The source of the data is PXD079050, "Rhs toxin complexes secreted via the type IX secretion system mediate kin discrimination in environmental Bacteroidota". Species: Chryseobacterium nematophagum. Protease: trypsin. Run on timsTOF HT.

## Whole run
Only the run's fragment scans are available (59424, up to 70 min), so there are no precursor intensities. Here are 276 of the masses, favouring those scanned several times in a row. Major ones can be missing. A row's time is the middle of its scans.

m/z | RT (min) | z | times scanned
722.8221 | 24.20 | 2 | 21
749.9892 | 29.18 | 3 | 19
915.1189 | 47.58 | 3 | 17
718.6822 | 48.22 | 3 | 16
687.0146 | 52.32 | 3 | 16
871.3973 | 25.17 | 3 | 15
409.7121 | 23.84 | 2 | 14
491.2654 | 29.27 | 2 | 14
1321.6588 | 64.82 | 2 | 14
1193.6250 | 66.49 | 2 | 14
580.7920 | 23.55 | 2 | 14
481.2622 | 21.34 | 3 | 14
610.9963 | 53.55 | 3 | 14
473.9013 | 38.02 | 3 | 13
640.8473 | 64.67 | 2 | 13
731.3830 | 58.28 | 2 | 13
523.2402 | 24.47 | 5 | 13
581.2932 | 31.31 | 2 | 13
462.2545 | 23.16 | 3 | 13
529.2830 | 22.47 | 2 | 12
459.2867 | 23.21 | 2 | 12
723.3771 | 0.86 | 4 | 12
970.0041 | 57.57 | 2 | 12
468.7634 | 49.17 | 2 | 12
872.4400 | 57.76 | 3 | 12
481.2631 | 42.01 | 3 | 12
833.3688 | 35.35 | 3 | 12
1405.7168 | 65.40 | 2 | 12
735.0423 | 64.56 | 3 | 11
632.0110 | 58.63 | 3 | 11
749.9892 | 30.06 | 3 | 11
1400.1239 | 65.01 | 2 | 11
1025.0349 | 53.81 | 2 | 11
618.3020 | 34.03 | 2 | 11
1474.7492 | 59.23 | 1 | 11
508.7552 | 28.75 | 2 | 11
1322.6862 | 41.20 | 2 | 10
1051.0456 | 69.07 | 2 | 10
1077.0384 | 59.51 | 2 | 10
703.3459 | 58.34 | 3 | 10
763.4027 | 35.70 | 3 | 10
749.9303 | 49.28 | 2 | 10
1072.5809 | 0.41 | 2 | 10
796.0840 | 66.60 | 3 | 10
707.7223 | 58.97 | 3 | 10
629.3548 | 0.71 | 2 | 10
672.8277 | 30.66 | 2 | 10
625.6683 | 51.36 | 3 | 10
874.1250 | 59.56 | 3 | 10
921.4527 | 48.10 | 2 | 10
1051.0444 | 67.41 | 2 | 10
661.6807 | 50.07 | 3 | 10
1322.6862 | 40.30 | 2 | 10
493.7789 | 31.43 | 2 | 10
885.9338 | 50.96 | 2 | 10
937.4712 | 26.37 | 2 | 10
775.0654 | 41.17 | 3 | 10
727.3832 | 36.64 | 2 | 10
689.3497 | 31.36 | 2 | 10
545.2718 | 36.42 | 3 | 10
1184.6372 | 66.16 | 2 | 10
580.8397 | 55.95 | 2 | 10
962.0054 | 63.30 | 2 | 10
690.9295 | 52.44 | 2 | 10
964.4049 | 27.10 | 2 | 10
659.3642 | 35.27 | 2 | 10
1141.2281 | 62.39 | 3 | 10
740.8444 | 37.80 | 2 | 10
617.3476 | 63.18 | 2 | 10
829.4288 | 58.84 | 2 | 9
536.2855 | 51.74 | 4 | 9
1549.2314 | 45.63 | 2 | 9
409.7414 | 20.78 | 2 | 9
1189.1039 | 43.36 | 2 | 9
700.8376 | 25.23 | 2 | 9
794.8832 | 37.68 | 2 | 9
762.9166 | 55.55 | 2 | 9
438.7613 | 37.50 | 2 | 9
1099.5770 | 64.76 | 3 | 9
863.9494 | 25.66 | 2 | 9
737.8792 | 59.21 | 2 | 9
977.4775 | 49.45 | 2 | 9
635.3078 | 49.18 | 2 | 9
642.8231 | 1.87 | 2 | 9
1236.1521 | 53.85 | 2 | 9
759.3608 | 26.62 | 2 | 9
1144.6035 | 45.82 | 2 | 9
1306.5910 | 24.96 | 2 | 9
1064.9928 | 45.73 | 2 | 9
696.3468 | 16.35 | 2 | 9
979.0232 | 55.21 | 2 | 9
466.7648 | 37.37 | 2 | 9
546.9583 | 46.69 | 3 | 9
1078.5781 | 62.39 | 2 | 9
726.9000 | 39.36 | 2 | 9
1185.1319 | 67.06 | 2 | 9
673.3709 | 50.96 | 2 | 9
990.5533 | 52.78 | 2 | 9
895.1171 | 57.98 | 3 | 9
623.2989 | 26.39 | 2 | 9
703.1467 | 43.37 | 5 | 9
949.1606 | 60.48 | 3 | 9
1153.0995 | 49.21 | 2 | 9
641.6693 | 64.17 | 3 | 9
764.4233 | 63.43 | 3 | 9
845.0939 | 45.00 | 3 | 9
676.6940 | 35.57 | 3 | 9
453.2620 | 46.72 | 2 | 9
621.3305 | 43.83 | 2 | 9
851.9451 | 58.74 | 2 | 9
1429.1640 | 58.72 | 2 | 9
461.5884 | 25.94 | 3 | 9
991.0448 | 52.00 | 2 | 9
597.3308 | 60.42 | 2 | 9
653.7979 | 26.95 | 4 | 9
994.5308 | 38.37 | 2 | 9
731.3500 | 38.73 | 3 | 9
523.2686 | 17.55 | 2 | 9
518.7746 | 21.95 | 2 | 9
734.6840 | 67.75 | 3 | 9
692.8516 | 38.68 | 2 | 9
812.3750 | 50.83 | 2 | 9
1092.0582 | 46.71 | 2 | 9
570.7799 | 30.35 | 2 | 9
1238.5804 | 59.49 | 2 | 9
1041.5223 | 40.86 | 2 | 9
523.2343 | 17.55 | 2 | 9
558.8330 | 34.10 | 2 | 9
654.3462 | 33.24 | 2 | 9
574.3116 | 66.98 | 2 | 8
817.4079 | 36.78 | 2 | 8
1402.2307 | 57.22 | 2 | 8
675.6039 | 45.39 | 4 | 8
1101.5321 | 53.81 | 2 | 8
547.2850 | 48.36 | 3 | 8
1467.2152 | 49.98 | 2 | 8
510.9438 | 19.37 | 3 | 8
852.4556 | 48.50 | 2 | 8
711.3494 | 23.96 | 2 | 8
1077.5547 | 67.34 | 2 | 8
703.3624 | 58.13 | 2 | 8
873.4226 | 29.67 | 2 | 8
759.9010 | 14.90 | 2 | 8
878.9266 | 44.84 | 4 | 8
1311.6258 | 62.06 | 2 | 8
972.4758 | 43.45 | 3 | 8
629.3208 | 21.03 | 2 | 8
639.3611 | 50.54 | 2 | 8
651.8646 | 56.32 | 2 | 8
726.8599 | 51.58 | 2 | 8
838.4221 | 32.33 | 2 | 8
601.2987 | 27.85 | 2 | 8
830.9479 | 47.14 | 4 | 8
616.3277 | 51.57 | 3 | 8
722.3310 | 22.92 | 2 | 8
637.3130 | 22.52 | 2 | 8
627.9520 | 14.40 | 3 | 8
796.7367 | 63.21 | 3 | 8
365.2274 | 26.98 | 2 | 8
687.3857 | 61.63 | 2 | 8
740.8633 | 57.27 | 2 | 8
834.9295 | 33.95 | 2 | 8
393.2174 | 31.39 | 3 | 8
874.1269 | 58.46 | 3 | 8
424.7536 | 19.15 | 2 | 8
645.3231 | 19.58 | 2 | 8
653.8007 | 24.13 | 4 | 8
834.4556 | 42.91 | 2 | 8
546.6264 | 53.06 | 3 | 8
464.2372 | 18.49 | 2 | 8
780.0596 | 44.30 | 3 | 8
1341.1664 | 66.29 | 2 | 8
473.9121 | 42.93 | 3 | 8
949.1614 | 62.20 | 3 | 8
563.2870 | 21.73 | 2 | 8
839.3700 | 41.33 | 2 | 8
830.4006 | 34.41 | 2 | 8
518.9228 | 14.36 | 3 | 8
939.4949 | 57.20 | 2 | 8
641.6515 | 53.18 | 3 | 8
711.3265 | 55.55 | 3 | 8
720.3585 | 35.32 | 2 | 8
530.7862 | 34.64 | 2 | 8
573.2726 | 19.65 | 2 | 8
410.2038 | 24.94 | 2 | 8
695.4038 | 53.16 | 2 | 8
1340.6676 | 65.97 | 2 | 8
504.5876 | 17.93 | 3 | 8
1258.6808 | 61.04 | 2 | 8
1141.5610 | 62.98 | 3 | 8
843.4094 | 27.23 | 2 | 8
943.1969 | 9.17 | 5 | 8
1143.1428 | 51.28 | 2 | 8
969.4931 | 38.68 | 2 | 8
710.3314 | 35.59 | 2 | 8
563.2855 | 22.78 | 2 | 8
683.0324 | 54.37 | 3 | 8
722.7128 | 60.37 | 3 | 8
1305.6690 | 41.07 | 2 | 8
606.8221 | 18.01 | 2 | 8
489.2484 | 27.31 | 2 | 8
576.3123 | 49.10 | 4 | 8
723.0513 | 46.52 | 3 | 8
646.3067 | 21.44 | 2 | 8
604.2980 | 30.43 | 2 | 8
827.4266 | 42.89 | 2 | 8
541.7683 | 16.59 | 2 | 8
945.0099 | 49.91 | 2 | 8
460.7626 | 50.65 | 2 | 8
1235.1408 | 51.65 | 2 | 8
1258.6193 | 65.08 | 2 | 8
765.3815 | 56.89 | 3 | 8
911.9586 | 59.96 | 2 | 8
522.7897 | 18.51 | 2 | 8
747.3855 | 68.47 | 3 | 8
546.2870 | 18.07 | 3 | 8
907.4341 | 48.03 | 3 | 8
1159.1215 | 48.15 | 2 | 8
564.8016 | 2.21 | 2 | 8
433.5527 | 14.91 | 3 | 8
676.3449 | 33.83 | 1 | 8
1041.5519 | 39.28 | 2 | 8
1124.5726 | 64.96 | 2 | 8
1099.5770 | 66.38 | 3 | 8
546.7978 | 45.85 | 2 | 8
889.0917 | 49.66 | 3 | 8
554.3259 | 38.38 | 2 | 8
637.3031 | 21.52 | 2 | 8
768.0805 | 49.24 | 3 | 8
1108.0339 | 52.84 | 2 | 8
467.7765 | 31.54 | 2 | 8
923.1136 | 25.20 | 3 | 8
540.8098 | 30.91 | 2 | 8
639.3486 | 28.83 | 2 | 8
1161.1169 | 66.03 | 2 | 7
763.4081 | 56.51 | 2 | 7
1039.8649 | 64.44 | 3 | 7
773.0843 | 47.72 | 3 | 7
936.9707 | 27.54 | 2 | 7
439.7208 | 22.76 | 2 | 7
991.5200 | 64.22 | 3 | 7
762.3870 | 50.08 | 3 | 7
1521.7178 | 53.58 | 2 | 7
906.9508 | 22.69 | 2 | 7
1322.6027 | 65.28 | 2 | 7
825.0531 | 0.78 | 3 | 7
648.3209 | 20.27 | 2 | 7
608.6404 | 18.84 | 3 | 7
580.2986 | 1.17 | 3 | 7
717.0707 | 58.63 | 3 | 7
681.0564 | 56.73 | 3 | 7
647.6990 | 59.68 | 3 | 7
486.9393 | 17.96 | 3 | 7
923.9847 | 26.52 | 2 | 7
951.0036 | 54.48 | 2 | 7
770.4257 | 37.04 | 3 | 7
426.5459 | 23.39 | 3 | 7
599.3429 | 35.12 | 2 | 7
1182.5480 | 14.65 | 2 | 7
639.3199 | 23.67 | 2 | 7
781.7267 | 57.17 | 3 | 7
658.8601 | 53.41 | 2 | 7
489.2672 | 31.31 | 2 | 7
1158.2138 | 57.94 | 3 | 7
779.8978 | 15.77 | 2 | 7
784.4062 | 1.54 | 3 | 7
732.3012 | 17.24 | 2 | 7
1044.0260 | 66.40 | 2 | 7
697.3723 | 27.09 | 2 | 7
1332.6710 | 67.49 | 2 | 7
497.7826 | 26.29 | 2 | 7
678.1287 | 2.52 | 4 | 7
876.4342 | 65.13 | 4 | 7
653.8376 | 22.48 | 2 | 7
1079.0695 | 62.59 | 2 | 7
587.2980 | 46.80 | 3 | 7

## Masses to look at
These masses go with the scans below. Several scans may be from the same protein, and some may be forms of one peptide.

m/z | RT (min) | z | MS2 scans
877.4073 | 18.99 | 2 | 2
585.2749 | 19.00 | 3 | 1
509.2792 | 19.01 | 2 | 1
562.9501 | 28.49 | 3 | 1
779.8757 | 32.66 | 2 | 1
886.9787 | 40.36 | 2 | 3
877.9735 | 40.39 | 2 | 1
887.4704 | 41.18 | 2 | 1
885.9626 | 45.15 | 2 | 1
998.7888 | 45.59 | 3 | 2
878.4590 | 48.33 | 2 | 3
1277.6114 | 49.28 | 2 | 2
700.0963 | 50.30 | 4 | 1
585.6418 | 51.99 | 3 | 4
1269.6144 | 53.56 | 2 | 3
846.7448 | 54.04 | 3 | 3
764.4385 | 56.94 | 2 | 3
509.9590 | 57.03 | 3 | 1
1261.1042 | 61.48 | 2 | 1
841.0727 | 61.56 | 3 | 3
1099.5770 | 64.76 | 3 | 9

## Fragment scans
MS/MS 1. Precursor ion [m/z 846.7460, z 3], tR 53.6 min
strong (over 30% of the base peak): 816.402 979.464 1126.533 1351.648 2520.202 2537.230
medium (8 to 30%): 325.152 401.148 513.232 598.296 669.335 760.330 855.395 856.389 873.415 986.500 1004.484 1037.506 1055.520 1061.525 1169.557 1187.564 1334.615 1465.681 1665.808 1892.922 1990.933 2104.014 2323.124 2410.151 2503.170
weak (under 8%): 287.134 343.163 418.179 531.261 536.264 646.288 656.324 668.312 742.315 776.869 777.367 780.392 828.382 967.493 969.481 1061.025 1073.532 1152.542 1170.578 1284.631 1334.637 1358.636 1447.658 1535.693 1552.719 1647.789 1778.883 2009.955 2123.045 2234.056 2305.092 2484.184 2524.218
Call: QSAMLDNLLSNPQFYFANEHAK
Assignment confidence: near certain, 99%
Protein: Insulinase family protein (D1632_06190, A0A3M7L9I9)
Fragment ions:
| m/z | ion |
|---|---|
| 287.134 | b(3) |
| 343.163 | internal LDN |
| 401.148 | b(4)-17 |
| 418.179 | b(4) |
| 531.261 | b(5) |
| 598.296 | y(5) |
| 646.288 | b(6) |
| 669.335 | y(6) |
| 742.315 | b(7)-18 |
| 760.330 | b(7) |
| 776.869 | y(13)^2 |
| 777.367 | y(13)^2 isotope |
| 816.402 | y(7) |
| 856.389 | b(8)-17 |
| 873.415 | b(8) |
| 969.481 | b(9)-17 |
| 979.464 | y(8) |
| 986.500 | b(9) |
| 1004.484 | y(17)^2 |
| 1055.520 | b(10)-18 |
| 1061.025 | y(18)^2 |
| 1061.525 | y(18)^2 isotope |
| 1073.532 | b(10) |
| 1126.533 | y(9) |
| 1169.557 | b(11)-18 |
| 1187.564 | b(11) |
| 1284.631 | b(12) |
| 1334.615 | y(11)-17 |
| 1351.648 | y(11) |
| 1465.681 | y(12) |
| 1535.693 | y(13)-17 |
| 1552.719 | y(13) |
| 1647.789 | y(14)-18 |
| 1665.808 | y(14) |
| 1778.883 | y(15) |
| 1892.922 | y(16) |
| 1990.933 | y(17)-17 |
| 2104.014 | y(18)-17 |
| 2234.056 | y(19)-18 |
| 2305.092 | y(20)-18 |
| 2323.124 | y(20) |
| 2410.151 | y(21) |

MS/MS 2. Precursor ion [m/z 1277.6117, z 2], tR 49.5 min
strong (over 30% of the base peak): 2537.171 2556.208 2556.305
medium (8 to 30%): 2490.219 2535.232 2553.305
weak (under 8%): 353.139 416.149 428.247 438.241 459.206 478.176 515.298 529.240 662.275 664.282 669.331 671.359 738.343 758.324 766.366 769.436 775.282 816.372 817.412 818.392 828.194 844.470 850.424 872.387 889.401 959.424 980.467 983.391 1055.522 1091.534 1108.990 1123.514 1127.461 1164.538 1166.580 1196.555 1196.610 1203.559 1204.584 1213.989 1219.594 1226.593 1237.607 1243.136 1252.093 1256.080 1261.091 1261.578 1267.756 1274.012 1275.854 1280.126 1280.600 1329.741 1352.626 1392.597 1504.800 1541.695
Relative to scan 1, this peptide measures about 15.99 Da heavier. Shared peaks include scan 1's y(6). Shifted by that mass: that scan's b(6) to 662.275, b(8) to 889.401, b(11) to 1203.559.
Call: QSAM[+15.9949]LDNLLSNPQFYFANEHAK
Assignment confidence: toss-up, 60%
Protein: Insulinase family protein (D1632_06190, A0A3M7L9I9), if the peptide is right
Fragment ions:
| m/z | ion |
|---|---|
| 529.240 | b(5)-18 |
| 662.275 | b(6) |
| 669.331 | y(6) |
| 758.324 | b(7)-18 |
| 872.387 | b(8)-17 |
| 889.401 | b(8) |
| 1203.559 | b(11) |
| 1204.584 | y(21)-18^2 |

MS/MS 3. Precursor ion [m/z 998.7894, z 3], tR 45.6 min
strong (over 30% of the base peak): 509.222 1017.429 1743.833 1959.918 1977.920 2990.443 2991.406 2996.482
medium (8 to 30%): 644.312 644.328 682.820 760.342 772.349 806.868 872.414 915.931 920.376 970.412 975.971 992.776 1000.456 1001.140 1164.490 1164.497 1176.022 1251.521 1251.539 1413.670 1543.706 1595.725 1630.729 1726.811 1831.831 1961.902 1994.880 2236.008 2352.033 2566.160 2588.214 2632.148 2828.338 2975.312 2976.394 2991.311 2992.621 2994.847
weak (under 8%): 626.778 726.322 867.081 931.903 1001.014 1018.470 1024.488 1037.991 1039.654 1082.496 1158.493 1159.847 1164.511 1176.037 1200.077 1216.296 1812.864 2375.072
Call: GNMNKVPYNTYNFSISFPC[+57.0215]GPENSEK
Assignment confidence: very likely, 90%
Protein: Insulinase family protein (D1632_06190, A0A3M7L9I9)
Fragment ions:
| m/z | ion |
|---|---|
| 509.222 | y(9)^2 |
| 644.312 | b(6) |
| 682.820 | y(12)^2 |
| 726.322 | y(13)^2 |
| 760.342 | y(7) |
| 772.349 | b(13)^2 |
| 806.868 | b(14)-18^2 |
| 872.414 | b(15)^2 |
| 915.931 | b(16)^2 |
| 920.376 | y(8) |
| 992.776 | parent-18^3 |
| 1000.456 | b(9)-18 |
| 1017.429 | y(9) |
| 1018.470 | b(9) |
| 1037.991 | b(18)^2 |
| 1164.497 | y(10) |
| 1176.022 | y(20)^2 |
| 1251.539 | y(11) |
| 1543.706 | b(13) |
| 1630.729 | b(14) |
| 1726.811 | b(15)-17 |
| 1743.833 | b(15) |
| 1812.864 | b(16)-18 |
| 1959.918 | b(17)-18 |
| 1977.920 | b(17) |
| 2236.008 | y(19)-18 |
| 2632.148 | b(23) |

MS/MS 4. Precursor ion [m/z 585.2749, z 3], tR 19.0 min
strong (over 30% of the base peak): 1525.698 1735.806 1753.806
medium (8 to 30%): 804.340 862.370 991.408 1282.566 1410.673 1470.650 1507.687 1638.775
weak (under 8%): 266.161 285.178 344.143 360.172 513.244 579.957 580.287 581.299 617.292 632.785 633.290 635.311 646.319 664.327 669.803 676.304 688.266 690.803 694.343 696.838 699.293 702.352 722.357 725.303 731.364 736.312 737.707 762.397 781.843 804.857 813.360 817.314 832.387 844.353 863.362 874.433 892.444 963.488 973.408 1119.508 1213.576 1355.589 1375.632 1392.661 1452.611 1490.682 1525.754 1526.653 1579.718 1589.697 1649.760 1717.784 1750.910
Call: DLDKYKEGEYNDHK
Assignment confidence: near certain, 99%
Protein: Insulinase family protein (D1632_06190, A0A3M7L9I9)
Fragment ions:
| m/z | ion |
|---|---|
| 266.161 | y(2)-18 |
| 344.143 | b(3) |
| 513.244 | y(4) |
| 617.292 | b(5)-18 |
| 632.785 | y(10)-18^2 |
| 635.311 | b(5) |
| 669.803 | b(11)-17^2 |
| 676.304 | y(5) |
| 696.838 | y(11)-18^2 |
| 804.340 | b(13)^2 |
| 844.353 | y(7)-18 |
| 862.370 | y(7) |
| 874.433 | b(7)-18 |
| 892.444 | b(7) |
| 973.408 | y(8)-18 |
| 991.408 | y(8) |
| 1119.508 | y(9) |
| 1282.566 | y(10) |
| 1355.589 | b(11) |
| 1392.661 | y(11)-18 |
| 1410.673 | y(11) |
| 1452.611 | b(12)-18 |
| 1470.650 | b(12) |
| 1507.687 | y(12)-18 |
| 1525.698 | y(12) |
| 1589.697 | b(13)-18 |
| 1638.775 | y(13) |
| 1753.806 | parent |

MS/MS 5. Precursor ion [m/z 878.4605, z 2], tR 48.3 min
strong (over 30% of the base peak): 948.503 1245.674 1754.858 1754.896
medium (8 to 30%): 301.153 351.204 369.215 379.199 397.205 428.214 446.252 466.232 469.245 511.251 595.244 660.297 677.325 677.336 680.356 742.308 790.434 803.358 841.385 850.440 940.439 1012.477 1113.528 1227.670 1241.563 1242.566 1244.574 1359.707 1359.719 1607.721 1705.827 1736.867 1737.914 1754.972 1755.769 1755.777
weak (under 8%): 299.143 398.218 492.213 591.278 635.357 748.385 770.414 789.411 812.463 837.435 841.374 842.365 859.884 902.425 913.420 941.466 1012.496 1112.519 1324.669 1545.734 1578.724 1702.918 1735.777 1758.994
Call: [-17.0265]-QVSVNPSIGTLTEGVSGK
Assignment confidence: very likely, 90%
Protein: Insulinase family protein (D1632_06190, A0A3M7L9I9)
Fragment ions:
| m/z | ion |
|---|---|
| 301.153 | internal SVN |
| 369.215 | a(4) |
| 379.199 | b(4)-18 |
| 397.205 | b(4) |
| 446.252 | y(9)^2 |
| 466.232 | y(10)-17^2 |
| 511.251 | b(5) |
| 591.278 | b(6)-17 |
| 677.325 | b(7)-18 |
| 677.336 | y(7) |
| 680.356 | y(14)^2 |
| 790.434 | y(8) |
| 948.503 | y(10) |
| 1227.670 | y(13)-18 |
| 1245.674 | y(13) |
| 1359.707 | y(14) |

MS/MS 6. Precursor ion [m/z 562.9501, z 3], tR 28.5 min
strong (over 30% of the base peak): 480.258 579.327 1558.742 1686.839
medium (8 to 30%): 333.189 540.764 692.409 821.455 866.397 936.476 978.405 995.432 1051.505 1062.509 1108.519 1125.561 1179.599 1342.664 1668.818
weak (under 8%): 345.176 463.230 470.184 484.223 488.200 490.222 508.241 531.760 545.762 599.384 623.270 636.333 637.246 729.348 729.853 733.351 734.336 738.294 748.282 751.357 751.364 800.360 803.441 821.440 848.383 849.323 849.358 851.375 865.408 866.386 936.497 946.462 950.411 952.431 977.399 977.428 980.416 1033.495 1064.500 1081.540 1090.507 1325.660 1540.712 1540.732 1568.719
Call: KTDYKDDEIVFSAR
Assignment confidence: near certain, 99%
Protein: Insulinase family protein (D1632_06190, A0A3M7L9I9)
Fragment ions:
| m/z | ion |
|---|---|
| 333.189 | y(3) |
| 345.176 | b(3) |
| 463.230 | y(4)-17 |
| 480.258 | y(4) |
| 488.200 | internal KDDE |
| 508.241 | b(4) |
| 545.762 | b(9)-18^2 |
| 579.327 | y(5) |
| 636.333 | b(5) |
| 692.409 | y(6) |
| 729.348 | y(12)^2 |
| 729.853 | y(12)^2 isotope |
| 733.351 | b(6)-18 |
| 734.336 | b(6)-17 |
| 751.364 | b(6) |
| 803.441 | y(7)-18 |
| 821.455 | y(7) |
| 848.383 | b(7)-18 |
| 849.358 | b(7)-17 |
| 866.386 | b(7) |
| 936.476 | y(8) |
| 977.428 | b(8)-18 |
| 978.405 | b(8)-17 |
| 995.432 | b(8) |
| 1033.495 | y(9)-18 |
| 1051.505 | y(9) |
| 1090.507 | b(9)-18 |
| 1108.519 | b(9) |
| 1179.599 | y(10) |
| 1342.664 | y(11) |
| 1540.732 | y(13)-18 |
| 1558.742 | y(13) |
| 1686.839 | parent |

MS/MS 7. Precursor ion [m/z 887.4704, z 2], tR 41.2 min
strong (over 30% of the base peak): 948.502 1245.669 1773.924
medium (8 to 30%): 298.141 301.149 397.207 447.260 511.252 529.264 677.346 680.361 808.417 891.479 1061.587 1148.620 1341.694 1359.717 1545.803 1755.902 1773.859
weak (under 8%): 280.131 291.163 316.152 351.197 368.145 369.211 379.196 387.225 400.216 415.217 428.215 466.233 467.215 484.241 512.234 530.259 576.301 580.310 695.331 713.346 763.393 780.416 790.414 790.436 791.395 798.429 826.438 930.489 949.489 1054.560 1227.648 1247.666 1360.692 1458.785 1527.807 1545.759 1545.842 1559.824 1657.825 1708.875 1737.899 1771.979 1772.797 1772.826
Relative to scan 5, the neutral mass is about 18.02 Da heavier. Shared peaks include scan 5's y(7), y(8), y(10), y(13), y(14) and y(14)^2. Shifted by that mass: scan 5's b(4) to 415.217, b(5) to 529.264.
Call: Q[+0.9840]VSVNPSIGTLTEGVSGK
Assignment confidence: near certain, 99%
Protein: Insulinase family protein (D1632_06190, A0A3M7L9I9)
Fragment ions:
| m/z | ion |
|---|---|
| 291.163 | y(3) |
| 298.141 | b(3)-18 |
| 316.152 | b(3) |
| 387.225 | a(4) |
| 397.207 | b(4)-18 |
| 415.217 | b(4) |
| 447.260 | y(5) |
| 466.233 | y(10)-17^2 |
| 511.252 | b(5)-18 |
| 512.234 | b(5)-17 |
| 529.264 | b(5) |
| 576.301 | y(6) |
| 677.346 | y(7) |
| 680.361 | y(14)^2 |
| 695.331 | b(7)-18 |
| 713.346 | b(7) |
| 790.436 | y(8) |
| 808.417 | b(8)-18 |
| 826.438 | b(8) |
| 891.479 | y(9) |
| 930.489 | y(10)-18 |
| 948.502 | y(10) |
| 1061.587 | y(11) |
| 1148.620 | y(12) |
| 1227.648 | y(13)-18 |
| 1245.669 | y(13) |
| 1341.694 | y(14)-18 |
| 1359.717 | y(14) |
| 1458.785 | y(15) |
| 1527.807 | y(16)-18 |
| 1545.803 | y(16) |
| 1773.924 | parent |

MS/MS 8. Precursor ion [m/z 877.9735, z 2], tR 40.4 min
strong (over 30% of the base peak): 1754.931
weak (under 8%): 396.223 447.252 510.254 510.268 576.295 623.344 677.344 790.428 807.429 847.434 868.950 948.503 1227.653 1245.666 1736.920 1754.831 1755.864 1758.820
Call: QVS[-18.0106]VNPSIGTLTEGVSGK
Assignment confidence: long shot, 35%
Protein: Insulinase family protein (D1632_06190, A0A3M7L9I9), if the peptide is right
Fragment ions:
| m/z | ion |
|---|---|
| 396.223 | b(4) |
| 447.252 | y(5) |
| 510.268 | b(5) |
| 576.295 | y(6) |
| 623.344 | y(13)^2 |
| 677.344 | y(7) |
| 790.428 | y(8) |
| 807.429 | b(8) |
| 847.434 | b(9)-17 |
| 868.950 | parent-18^2 |
| 948.503 | y(10) |
| 1227.653 | y(13)-18 |
| 1245.666 | y(13) |
| 1754.931 | parent |

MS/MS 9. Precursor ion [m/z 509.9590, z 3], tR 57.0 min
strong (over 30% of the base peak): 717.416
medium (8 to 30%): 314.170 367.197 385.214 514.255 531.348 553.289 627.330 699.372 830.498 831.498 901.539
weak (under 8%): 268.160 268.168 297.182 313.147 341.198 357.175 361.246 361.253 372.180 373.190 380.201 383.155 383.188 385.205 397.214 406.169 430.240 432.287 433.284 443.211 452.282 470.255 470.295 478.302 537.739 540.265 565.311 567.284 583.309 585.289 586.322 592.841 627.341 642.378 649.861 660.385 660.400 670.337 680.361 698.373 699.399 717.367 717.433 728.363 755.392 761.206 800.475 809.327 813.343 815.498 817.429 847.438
Call: EALALEALGEVATIK
Assignment confidence: near certain, 99%
Protein: Insulinase family protein (D1632_06190, A0A3M7L9I9)
Fragment ions:
| m/z | ion |
|---|---|
| 314.170 | b(3) |
| 357.175 | internal GEVA |
| 361.246 | y(3) |
| 367.197 | b(4)-18 |
| 385.205 | b(4) |
| 432.287 | y(4) |
| 531.348 | y(5) |
| 627.330 | b(6) |
| 642.378 | y(6)-18 |
| 660.400 | y(6) |
| 680.361 | b(7)-18 |
| 698.373 | b(7) |
| 699.399 | y(7)-18 |
| 717.416 | y(7) |
| 830.498 | y(8) |
| 901.539 | y(9) |

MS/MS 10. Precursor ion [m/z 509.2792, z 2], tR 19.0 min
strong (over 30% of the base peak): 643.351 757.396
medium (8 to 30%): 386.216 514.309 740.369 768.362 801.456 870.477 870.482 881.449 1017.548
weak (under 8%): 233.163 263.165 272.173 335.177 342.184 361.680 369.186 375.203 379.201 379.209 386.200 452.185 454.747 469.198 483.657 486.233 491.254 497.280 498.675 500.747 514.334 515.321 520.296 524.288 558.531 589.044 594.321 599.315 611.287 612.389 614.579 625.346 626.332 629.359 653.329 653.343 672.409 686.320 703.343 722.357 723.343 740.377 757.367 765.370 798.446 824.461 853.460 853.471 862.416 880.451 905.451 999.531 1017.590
Call: FLNQ[+0.9840]KNPR
Assignment confidence: near certain, 99%
Protein: Insulinase family protein (D1632_06190, A0A3M7L9I9)
Fragment ions:
| m/z | ion |
|---|---|
| 233.163 | a(2) |
| 272.173 | y(2) |
| 369.186 | y(3)-17 |
| 375.203 | b(3) |
| 379.201 | y(6)^2 |
| 386.216 | y(3) |
| 486.233 | b(4)-18 |
| 497.280 | y(4)-17 |
| 514.309 | y(4) |
| 626.332 | y(5)-17 |
| 643.351 | y(5) |
| 740.369 | y(6)-17 |
| 757.396 | y(6) |
| 853.460 | y(7)-17 |
| 870.477 | y(7) |
| 1017.548 | parent |

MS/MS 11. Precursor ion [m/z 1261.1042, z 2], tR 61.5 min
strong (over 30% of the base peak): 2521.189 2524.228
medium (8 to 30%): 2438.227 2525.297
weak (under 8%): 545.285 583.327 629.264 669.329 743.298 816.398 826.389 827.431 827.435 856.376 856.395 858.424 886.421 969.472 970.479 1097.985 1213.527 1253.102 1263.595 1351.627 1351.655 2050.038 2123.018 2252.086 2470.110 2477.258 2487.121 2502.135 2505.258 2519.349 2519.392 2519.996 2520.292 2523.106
Against scan 1, the neutral mass is about 17.02 Da lighter. Shared peaks include that scan's y(6), y(7) and y(11). Moved by the same mass: scan 1's b(6) to 629.264, b(7) to 743.298, b(8) to 856.395, b(9) to 969.472.
Call: [-17.0265]-QSAMLDNLLSNPQFYFANEHAK
Assignment confidence: very likely, 90%
Protein: Insulinase family protein (D1632_06190, A0A3M7L9I9)
Fragment ions:
| m/z | ion |
|---|---|
| 629.264 | b(6) |
| 669.329 | y(6) |
| 743.298 | b(7) |
| 816.398 | y(7) |
| 856.395 | b(8) |
| 969.472 | b(9) |
| 970.479 | b(9) isotope |
| 1351.655 | y(11) |
| 2252.086 | y(19) |
| 2521.189 | parent |

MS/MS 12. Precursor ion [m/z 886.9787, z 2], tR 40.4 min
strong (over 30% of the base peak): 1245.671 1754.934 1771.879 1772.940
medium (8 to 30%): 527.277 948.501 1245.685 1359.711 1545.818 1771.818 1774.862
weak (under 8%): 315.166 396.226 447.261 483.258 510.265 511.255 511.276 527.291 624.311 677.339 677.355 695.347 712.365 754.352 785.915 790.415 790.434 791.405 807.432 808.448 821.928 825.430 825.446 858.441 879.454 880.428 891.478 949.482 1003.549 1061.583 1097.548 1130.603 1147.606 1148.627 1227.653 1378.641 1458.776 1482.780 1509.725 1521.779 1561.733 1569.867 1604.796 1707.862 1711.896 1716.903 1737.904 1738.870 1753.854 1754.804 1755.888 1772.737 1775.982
Relative to scan 7, the neutral mass is about 0.98 Da lighter. Recurring here: that scan's y(9), y(10), y(11), y(12), y(13), y(14), y(15) and y(16). Moved by the same mass: that scan's b(3) to 315.166, b(7) to 712.365, b(8) to 825.446.
Call: QVSVNPSIGTLTEGVSGK
Assignment confidence: near certain, 99%
Protein: Insulinase family protein (D1632_06190, A0A3M7L9I9)
Fragment ions:
| m/z | ion |
|---|---|
| 315.166 | b(3) |
| 396.226 | b(4)-18 |
| 447.261 | y(5) |
| 510.265 | b(5)-18 |
| 511.255 | b(5)-17 |
| 677.339 | y(7) |
| 712.365 | b(7) |
| 790.434 | y(8) |
| 807.432 | b(8)-18 |
| 825.446 | b(8) |
| 891.478 | y(9) |
| 948.501 | y(10) |
| 1061.583 | y(11) |
| 1130.603 | y(12)-18 |
| 1148.627 | y(12) |
| 1227.653 | y(13)-18 |
| 1245.671 | y(13) |
| 1359.711 | y(14) |
| 1458.776 | y(15) |
| 1482.780 | b(15) |
| 1545.818 | y(16) |
| 1772.940 | parent |

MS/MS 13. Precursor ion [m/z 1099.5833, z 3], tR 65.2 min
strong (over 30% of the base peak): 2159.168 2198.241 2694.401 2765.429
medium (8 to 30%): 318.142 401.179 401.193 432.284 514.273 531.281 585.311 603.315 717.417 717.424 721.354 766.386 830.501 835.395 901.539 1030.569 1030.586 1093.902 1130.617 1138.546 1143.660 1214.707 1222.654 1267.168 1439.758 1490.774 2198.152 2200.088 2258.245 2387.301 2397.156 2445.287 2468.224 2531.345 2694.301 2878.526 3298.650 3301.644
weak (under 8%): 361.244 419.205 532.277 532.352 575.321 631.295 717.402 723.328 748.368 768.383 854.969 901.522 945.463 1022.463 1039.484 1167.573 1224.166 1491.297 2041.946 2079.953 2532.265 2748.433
Relative to scan 9, this peptide measures about 1768.87 Da heavier. The peaks in common include scan 9's y(3), y(4), y(7), y(8) and y(9).
Call: SMVTIAYSGEVPYNEKEALALEALGEVATIK
Assignment confidence: near certain, 99%
Protein: Insulinase family protein (D1632_06190, A0A3M7L9I9)
Fragment ions:
| m/z | ion |
|---|---|
| 361.244 | y(3) |
| 401.179 | b(4)-18 |
| 432.284 | y(4) |
| 514.273 | b(5)-18 |
| 532.277 | b(5) |
| 575.321 | a(6) |
| 585.311 | b(6)-18 |
| 603.315 | b(6) |
| 717.417 | y(7) |
| 748.368 | b(7)-18 |
| 766.386 | b(7) |
| 830.501 | y(8) |
| 835.395 | b(8)-18 |
| 901.539 | y(9) |
| 1030.586 | y(10) |
| 1039.484 | b(10) |
| 1093.902 | parent-17^3 |
| 1138.546 | b(11) |
| 1143.660 | y(11) |
| 1214.707 | y(12) |
| 1222.654 | y(23)^2 |
| 1439.758 | y(27)^2 |
| 2159.168 | y(20) |
| 2258.245 | y(21) |
| 2387.301 | y(22) |
| 2531.345 | y(24) |
| 2694.401 | y(25) |
| 2748.433 | y(26)-17 |
| 2765.429 | y(26) |
| 2878.526 | y(27) |

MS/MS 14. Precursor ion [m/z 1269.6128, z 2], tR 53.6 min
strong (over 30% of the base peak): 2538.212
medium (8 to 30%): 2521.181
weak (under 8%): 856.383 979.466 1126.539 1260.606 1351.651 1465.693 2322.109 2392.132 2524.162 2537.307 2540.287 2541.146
The same neutral mass as scan 1, in a different charge state and at about the same time. Shared peaks include that scan's y(8), y(9), y(11) and y(12).
Call: QSAMLDNLLSNPQFYFANEHAK
Assignment confidence: toss-up, 60%
Protein: Insulinase family protein (D1632_06190, A0A3M7L9I9), if the peptide is right
Fragment ions:
| m/z | ion |
|---|---|
| 979.466 | y(8) |
| 1126.539 | y(9) |
| 1260.606 | parent-18^2 |
| 1351.651 | y(11) |
| 1465.693 | y(12) |
| 2392.132 | b(21) |
| 2538.212 | parent |

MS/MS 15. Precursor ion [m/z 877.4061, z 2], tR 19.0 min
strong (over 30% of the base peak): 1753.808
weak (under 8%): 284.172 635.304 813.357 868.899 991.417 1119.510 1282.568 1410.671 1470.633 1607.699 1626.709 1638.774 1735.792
The same neutral mass as scan 4, at another charge and at about the same time. Recurring here: scan 4's b(5), b(12), y(8), y(9), y(10), y(11) and y(13).
Call: DLDKYKEGEYNDHK
Assignment confidence: very likely, 90%
Protein: Insulinase family protein (D1632_06190, A0A3M7L9I9)
Fragment ions:
| m/z | ion |
|---|---|
| 284.172 | y(2) |
| 635.304 | b(5) |
| 868.899 | parent-17^2 |
| 991.417 | y(8) |
| 1119.510 | y(9) |
| 1282.568 | y(10) |
| 1410.671 | y(11) |
| 1470.633 | b(12) |
| 1607.699 | b(13) |
| 1638.774 | y(13) |
| 1753.808 | parent |

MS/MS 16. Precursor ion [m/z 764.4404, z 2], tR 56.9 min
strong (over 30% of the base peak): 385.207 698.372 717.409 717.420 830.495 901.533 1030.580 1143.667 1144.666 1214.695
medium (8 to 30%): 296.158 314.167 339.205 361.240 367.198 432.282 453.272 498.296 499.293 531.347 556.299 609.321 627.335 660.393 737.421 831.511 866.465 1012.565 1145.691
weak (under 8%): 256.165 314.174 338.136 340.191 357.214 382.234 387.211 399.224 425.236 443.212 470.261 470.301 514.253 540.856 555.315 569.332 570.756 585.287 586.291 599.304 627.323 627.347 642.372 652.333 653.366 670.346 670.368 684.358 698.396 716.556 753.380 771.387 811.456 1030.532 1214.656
The same neutral mass as scan 9, in a different charge state and at about the same time. Shared peaks include scan 9's b(7), y(3), y(4), y(5), y(6), y(7), y(8) and y(9).
Call: EALALEALGEVATIK
Assignment confidence: near certain, 99%
Protein: Insulinase family protein (D1632_06190, A0A3M7L9I9)
Fragment ions:
| m/z | ion |
|---|---|
| 256.165 | internal ALA |
| 296.158 | b(3)-18 |
| 314.174 | b(3) |
| 357.214 | a(4) |
| 361.240 | y(3) |
| 367.198 | b(4)-18 |
| 385.207 | b(4) |
| 399.224 | internal LGEV |
| 432.282 | y(4) |
| 498.296 | b(5) |
| 531.347 | y(5) |
| 609.321 | b(6)-18 |
| 627.335 | b(6) |
| 642.372 | y(6)-18 |
| 660.393 | y(6) |
| 698.372 | b(7) |
| 717.409 | y(7) |
| 811.456 | b(8) |
| 830.495 | y(8) |
| 901.533 | y(9) |
| 1012.565 | y(10)-18 |
| 1030.580 | y(10) |
| 1143.667 | y(11) |
| 1144.666 | y(11) isotope |
| 1214.695 | y(12) |

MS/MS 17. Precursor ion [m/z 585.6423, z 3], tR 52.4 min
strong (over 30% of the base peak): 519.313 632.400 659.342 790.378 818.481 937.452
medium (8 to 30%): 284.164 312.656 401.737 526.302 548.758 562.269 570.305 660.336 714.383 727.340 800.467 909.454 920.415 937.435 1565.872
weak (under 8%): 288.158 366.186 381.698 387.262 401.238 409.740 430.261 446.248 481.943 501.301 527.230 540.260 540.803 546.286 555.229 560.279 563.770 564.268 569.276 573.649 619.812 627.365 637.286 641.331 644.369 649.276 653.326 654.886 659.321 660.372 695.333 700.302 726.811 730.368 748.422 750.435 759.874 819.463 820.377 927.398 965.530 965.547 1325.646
Call: TSLKDNMFWLTSIAK
Assignment confidence: very likely, 90%
Protein: Insulinase family protein (D1632_06190, A0A3M7L9I9)
Fragment ions:
| m/z | ion |
|---|---|
| 284.164 | b(3)-18 |
| 401.238 | y(4)-17 |
| 409.740 | y(7)^2 |
| 430.261 | b(4) |
| 501.301 | y(5)-18 |
| 519.313 | y(5) |
| 562.269 | b(9)^2 |
| 632.400 | y(6) |
| 641.331 | b(6)-18 |
| 659.342 | b(6) |
| 660.336 | b(11)-18^2 |
| 790.378 | b(7) |
| 800.467 | y(7)-18 |
| 818.481 | y(7) |
| 909.454 | a(8) |
| 920.415 | b(8)-17 |
| 937.452 | b(8) |
| 965.547 | y(8) |
| 1325.646 | y(11) |

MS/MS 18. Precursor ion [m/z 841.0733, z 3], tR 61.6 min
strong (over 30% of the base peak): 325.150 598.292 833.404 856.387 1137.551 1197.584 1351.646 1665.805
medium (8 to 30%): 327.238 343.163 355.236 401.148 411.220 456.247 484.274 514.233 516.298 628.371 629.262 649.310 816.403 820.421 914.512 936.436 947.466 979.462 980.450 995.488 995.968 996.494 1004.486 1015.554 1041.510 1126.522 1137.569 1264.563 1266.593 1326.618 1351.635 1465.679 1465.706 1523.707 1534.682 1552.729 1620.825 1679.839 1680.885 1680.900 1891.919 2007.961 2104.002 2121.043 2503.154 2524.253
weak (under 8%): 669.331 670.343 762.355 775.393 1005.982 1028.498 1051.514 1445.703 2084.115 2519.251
The same neutral mass as scan 11, in a different charge state and at about the same time. Shared peaks include scan 11's b(6), b(8), y(6), y(7) and y(11).
Call: [-17.0265]-QSAMLDNLLSNPQFYFANEHAK
Assignment confidence: near certain, 99%
Protein: Insulinase family protein (D1632_06190, A0A3M7L9I9)
Fragment ions:
| m/z | ion |
|---|---|
| 343.163 | internal LDN |
| 401.148 | b(4) |
| 456.247 | internal LDNL |
| 514.233 | b(5) |
| 598.292 | y(5) |
| 629.262 | b(6) |
| 669.331 | y(6) |
| 816.403 | y(7) |
| 833.404 | y(14)^2 |
| 856.387 | b(8) |
| 979.462 | y(8) |
| 995.488 | y(17)-18^2 |
| 995.968 | y(17)-17^2 |
| 1004.486 | y(17)^2 |
| 1126.522 | y(9) |
| 1351.646 | y(11) |
| 1465.679 | y(12) |
| 1552.729 | y(13) |
| 1665.805 | y(14) |
| 2007.961 | y(17) |
| 2104.002 | y(18)-17 |
| 2121.043 | y(18) |

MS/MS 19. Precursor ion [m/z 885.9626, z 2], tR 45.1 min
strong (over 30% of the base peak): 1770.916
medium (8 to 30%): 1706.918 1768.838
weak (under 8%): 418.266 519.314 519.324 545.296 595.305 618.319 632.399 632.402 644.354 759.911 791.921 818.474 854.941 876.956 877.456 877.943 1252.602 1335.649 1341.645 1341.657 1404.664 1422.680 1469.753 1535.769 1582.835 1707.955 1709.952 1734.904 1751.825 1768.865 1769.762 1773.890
Compared with scan 17, this peptide measures about 16.01 Da heavier. The peaks in common include scan 17's y(5), y(6) and y(7). Shifted by that mass: scan 17's y(11) to 1341.645.
Call: TSLKDNM[+15.9949]FWLTSIAK
Assignment confidence: near certain, 99%
Protein: Insulinase family protein (D1632_06190, A0A3M7L9I9)
Fragment ions:
| m/z | ion |
|---|---|
| 418.266 | y(4) |
| 519.314 | y(5) |
| 545.296 | b(5) |
| 632.399 | y(6) |
| 791.921 | y(13)^2 |
| 818.474 | y(7) |
| 876.956 | parent-18^2 |
| 877.456 | parent-17^2 |
| 1252.602 | b(10) |
| 1335.649 | b(11)-18 |
| 1341.645 | y(11) |
| 1422.680 | b(12)-18 |
| 1469.753 | y(12) |
| 1535.769 | b(13)-18 |
| 1582.835 | y(13) |
| 1770.916 | parent |

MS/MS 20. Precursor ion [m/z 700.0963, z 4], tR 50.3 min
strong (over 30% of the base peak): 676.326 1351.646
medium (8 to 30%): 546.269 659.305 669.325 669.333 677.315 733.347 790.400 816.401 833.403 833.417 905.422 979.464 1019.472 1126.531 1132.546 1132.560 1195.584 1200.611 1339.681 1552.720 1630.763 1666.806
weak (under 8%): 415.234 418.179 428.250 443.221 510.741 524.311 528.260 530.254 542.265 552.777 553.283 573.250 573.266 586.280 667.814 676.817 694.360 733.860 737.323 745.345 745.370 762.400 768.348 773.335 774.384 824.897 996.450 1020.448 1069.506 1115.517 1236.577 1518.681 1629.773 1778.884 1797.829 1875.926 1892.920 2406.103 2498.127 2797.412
Against scan 1, the neutral mass is about 259.14 Da heavier. Recurring here: that scan's y(6), y(7), y(8), y(9), y(11), y(13), y(15) and y(16). Shifted by that mass: scan 1's b(3) to 546.269 (b(5) here), b(4) to 677.315 (b(6) here), b(5) to 790.400 (b(7) here), b(6) to 905.422 (b(8) here), b(7) to 1019.472 (b(9) here).
Call: MKQSAMLDNLLSNPQFYFANEHAK
Assignment confidence: near certain, 99%
Protein: Insulinase family protein (D1632_06190, A0A3M7L9I9)
Fragment ions:
| m/z | ion |
|---|---|
| 418.179 | internal QSAM |
| 428.250 | internal NLLS |
| 528.260 | b(5)-18 |
| 546.269 | b(5) |
| 659.305 | b(6)-18 |
| 667.814 | y(11)-17^2 |
| 669.333 | y(6) |
| 676.326 | y(11)^2 |
| 677.315 | b(6) |
| 733.347 | y(12)^2 |
| 762.400 | a(7) |
| 768.348 | y(13)-17^2 |
| 790.400 | b(7) |
| 816.401 | y(7) |
| 824.897 | y(14)-17^2 |
| 833.403 | y(14)^2 |
| 905.422 | b(8) |
| 979.464 | y(8) |
| 1019.472 | b(9) |
| 1115.517 | b(10)-17 |
| 1126.531 | y(9) |
| 1132.546 | b(10) |
| 1236.577 | y(10)-18 |
| 1351.646 | y(11) |
| 1552.720 | y(13) |
| 1778.884 | y(15) |
| 1892.920 | y(16) |

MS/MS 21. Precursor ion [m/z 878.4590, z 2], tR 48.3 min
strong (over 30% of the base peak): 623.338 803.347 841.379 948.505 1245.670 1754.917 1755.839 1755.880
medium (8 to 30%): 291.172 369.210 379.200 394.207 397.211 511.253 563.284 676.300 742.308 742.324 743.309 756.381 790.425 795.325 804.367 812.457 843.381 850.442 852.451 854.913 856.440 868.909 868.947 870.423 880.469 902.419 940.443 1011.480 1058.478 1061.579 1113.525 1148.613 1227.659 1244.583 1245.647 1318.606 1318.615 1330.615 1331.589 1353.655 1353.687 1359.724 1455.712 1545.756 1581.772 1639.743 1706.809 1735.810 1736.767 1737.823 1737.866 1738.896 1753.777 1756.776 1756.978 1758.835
Same precursor as scan 5 and at about the same time. Shared peaks include scan 5's b(4), b(5), y(8), y(10), y(13) and y(14).
Call: [-17.0265]-QVSVNPSIGTLTEGVSGK
Assignment confidence: very likely, 90%
Protein: Insulinase family protein (D1632_06190, A0A3M7L9I9)
Fragment ions:
| m/z | ion |
|---|---|
| 291.172 | y(3) |
| 379.200 | b(4)-18 |
| 397.211 | b(4) |
| 511.253 | b(5) |
| 623.338 | y(13)^2 |
| 790.425 | y(8) |
| 948.505 | y(10) |
| 1061.579 | y(11) |
| 1148.613 | y(12) |
| 1227.659 | y(13)-18 |
| 1245.670 | y(13) |
| 1359.724 | y(14) |
Likely interfering peptide: ASYTSMTAVVFSDDMK, charge 2, m/z 876.90; its peaks: b(7) 742.308, y(7) 841.379, y(8) 940.443, b(10) 1011.480

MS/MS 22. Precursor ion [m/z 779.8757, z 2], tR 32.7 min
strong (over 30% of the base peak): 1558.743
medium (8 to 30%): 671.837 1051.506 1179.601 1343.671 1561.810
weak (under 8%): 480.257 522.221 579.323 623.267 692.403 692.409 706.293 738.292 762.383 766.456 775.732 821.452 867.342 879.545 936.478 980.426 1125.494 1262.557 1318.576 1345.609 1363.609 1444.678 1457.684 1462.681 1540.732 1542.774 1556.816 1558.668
Against scan 6, this peptide measures about 128.09 Da lighter. Shared peaks include that scan's y(4), y(5), y(6), y(7), y(8), y(9) and y(10). Shifted by that mass: scan 6's b(6) to 623.267 (b(5) here), b(7) to 738.292 (b(6) here), b(8) to 867.342 (b(7) here), b(9) to 980.426 (b(8) here).
Call: TDYKDDEIVFSAR
Assignment confidence: near certain, 99%
Protein: Insulinase family protein (D1632_06190, A0A3M7L9I9)
Fragment ions:
| m/z | ion |
|---|---|
| 480.257 | y(4) |
| 522.221 | internal DYKD |
| 579.323 | y(5) |
| 623.267 | b(5) |
| 671.837 | y(11)^2 |
| 692.409 | y(6) |
| 738.292 | b(6) |
| 821.452 | y(7) |
| 867.342 | b(7) |
| 936.478 | y(8) |
| 980.426 | b(8) |
| 1051.506 | y(9) |
| 1179.601 | y(10) |
| 1457.684 | y(12) |
| 1558.743 | parent |

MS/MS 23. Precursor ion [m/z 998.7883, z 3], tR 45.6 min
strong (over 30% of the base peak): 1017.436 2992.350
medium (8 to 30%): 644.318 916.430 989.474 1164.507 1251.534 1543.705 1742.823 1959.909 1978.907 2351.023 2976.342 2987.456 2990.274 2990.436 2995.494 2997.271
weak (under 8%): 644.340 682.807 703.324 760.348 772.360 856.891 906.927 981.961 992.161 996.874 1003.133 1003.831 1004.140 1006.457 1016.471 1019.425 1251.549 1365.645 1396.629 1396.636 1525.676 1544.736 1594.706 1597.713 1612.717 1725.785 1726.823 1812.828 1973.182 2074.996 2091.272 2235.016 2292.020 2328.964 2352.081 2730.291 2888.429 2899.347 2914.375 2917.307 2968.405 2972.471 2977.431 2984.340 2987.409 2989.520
The same precursor as scan 3 and at about the same time. Shared peaks include scan 3's b(6), b(13), b(13)^2, y(7), y(9), y(10), y(11) and y(12)^2.
Call: GNMNKVPYNTYNFSISFPC[+57.0215]GPENSEK
Assignment confidence: very likely, 90%
Protein: Insulinase family protein (D1632_06190, A0A3M7L9I9)
Fragment ions:
| m/z | ion |
|---|---|
| 644.318 | b(6) |
| 682.807 | y(12)^2 |
| 703.324 | y(6) |
| 760.348 | y(7) |
| 772.360 | b(13)^2 |
| 856.891 | y(15)^2 |
| 906.927 | b(16)-18^2 |
| 989.474 | b(17)^2 |
| 1017.436 | y(9) |
| 1164.507 | y(10) |
| 1251.534 | y(11) |
| 1396.629 | b(12) |
| 1525.676 | b(13)-18 |
| 1543.705 | b(13) |
| 1612.717 | b(14)-18 |
| 1725.785 | b(15)-18 |
| 1726.823 | b(15)-17 |
| 1812.828 | b(16)-18 |
| 1959.909 | b(17)-18 |
| 2074.996 | b(18) |
| 2235.016 | b(19) |
| 2292.020 | b(20) |
| 2351.023 | y(20) |

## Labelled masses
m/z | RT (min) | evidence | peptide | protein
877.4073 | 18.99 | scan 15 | DLDKYKEGEYNDHK | Insulinase family protein (A0A3M7L9I9)
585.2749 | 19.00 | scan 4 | DLDKYKEGEYNDHK | Insulinase family protein (A0A3M7L9I9)
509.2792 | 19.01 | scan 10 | FLNQ[+0.9840]KNPR | Insulinase family protein (A0A3M7L9I9)
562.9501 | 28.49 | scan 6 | KTDYKDDEIVFSAR | Insulinase family protein (A0A3M7L9I9)
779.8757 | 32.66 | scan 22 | TDYKDDEIVFSAR | Insulinase family protein (A0A3M7L9I9)
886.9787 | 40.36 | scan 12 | QVSVNPSIGTLTEGVSGK | Insulinase family protein (A0A3M7L9I9)
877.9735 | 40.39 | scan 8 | QVS[-18.0106]VNPSIGTLTEGVSGK (only a guess) | Insulinase family protein (A0A3M7L9I9), if the peptide is right
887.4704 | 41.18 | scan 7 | Q[+0.9840]VSVNPSIGTLTEGVSGK | Insulinase family protein (A0A3M7L9I9)
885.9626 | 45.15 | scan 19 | TSLKDNM[+15.9949]FWLTSIAK | Insulinase family protein (A0A3M7L9I9)
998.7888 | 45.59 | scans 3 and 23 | GNMNKVPYNTYNFSISFPC[+57.0215]GPENSEK | Insulinase family protein (A0A3M7L9I9)
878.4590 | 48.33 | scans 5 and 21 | [-17.0265]-QVSVNPSIGTLTEGVSGK | Insulinase family protein (A0A3M7L9I9)
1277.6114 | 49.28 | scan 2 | QSAM[+15.9949]LDNLLSNPQFYFANEHAK (uncertain) | Insulinase family protein (A0A3M7L9I9), if the peptide is right
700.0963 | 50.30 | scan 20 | MKQSAMLDNLLSNPQFYFANEHAK | Insulinase family protein (A0A3M7L9I9)
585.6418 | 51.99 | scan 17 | TSLKDNMFWLTSIAK | Insulinase family protein (A0A3M7L9I9)
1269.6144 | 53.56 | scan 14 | QSAMLDNLLSNPQFYFANEHAK (uncertain) | Insulinase family protein (A0A3M7L9I9), if the peptide is right
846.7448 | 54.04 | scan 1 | QSAMLDNLLSNPQFYFANEHAK | Insulinase family protein (A0A3M7L9I9)
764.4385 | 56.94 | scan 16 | EALALEALGEVATIK | Insulinase family protein (A0A3M7L9I9)
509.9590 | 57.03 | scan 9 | EALALEALGEVATIK | Insulinase family protein (A0A3M7L9I9)
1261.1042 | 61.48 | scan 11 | [-17.0265]-QSAMLDNLLSNPQFYFANEHAK | Insulinase family protein (A0A3M7L9I9)
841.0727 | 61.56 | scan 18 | [-17.0265]-QSAMLDNLLSNPQFYFANEHAK | Insulinase family protein (A0A3M7L9I9)
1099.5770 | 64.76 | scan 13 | SMVTIAYSGEVPYNEKEALALEALGEVATIK | Insulinase family protein (A0A3M7L9I9)

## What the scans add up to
- Scans 1, 3, 4, 5, 6, 7, 9, 10, 11, 12, 13, 15, 16, 17, 18, 19, 20, 21, 22 and 23: 11 peptides of Insulinase family protein (D1632_06190, A0A3M7L9I9). These scans cover residues 533-546, 590-607, 639-670, 760-790, 809-834 and 855-883 of its 952 residues. Scans 2, 8 and 14 may belong here too.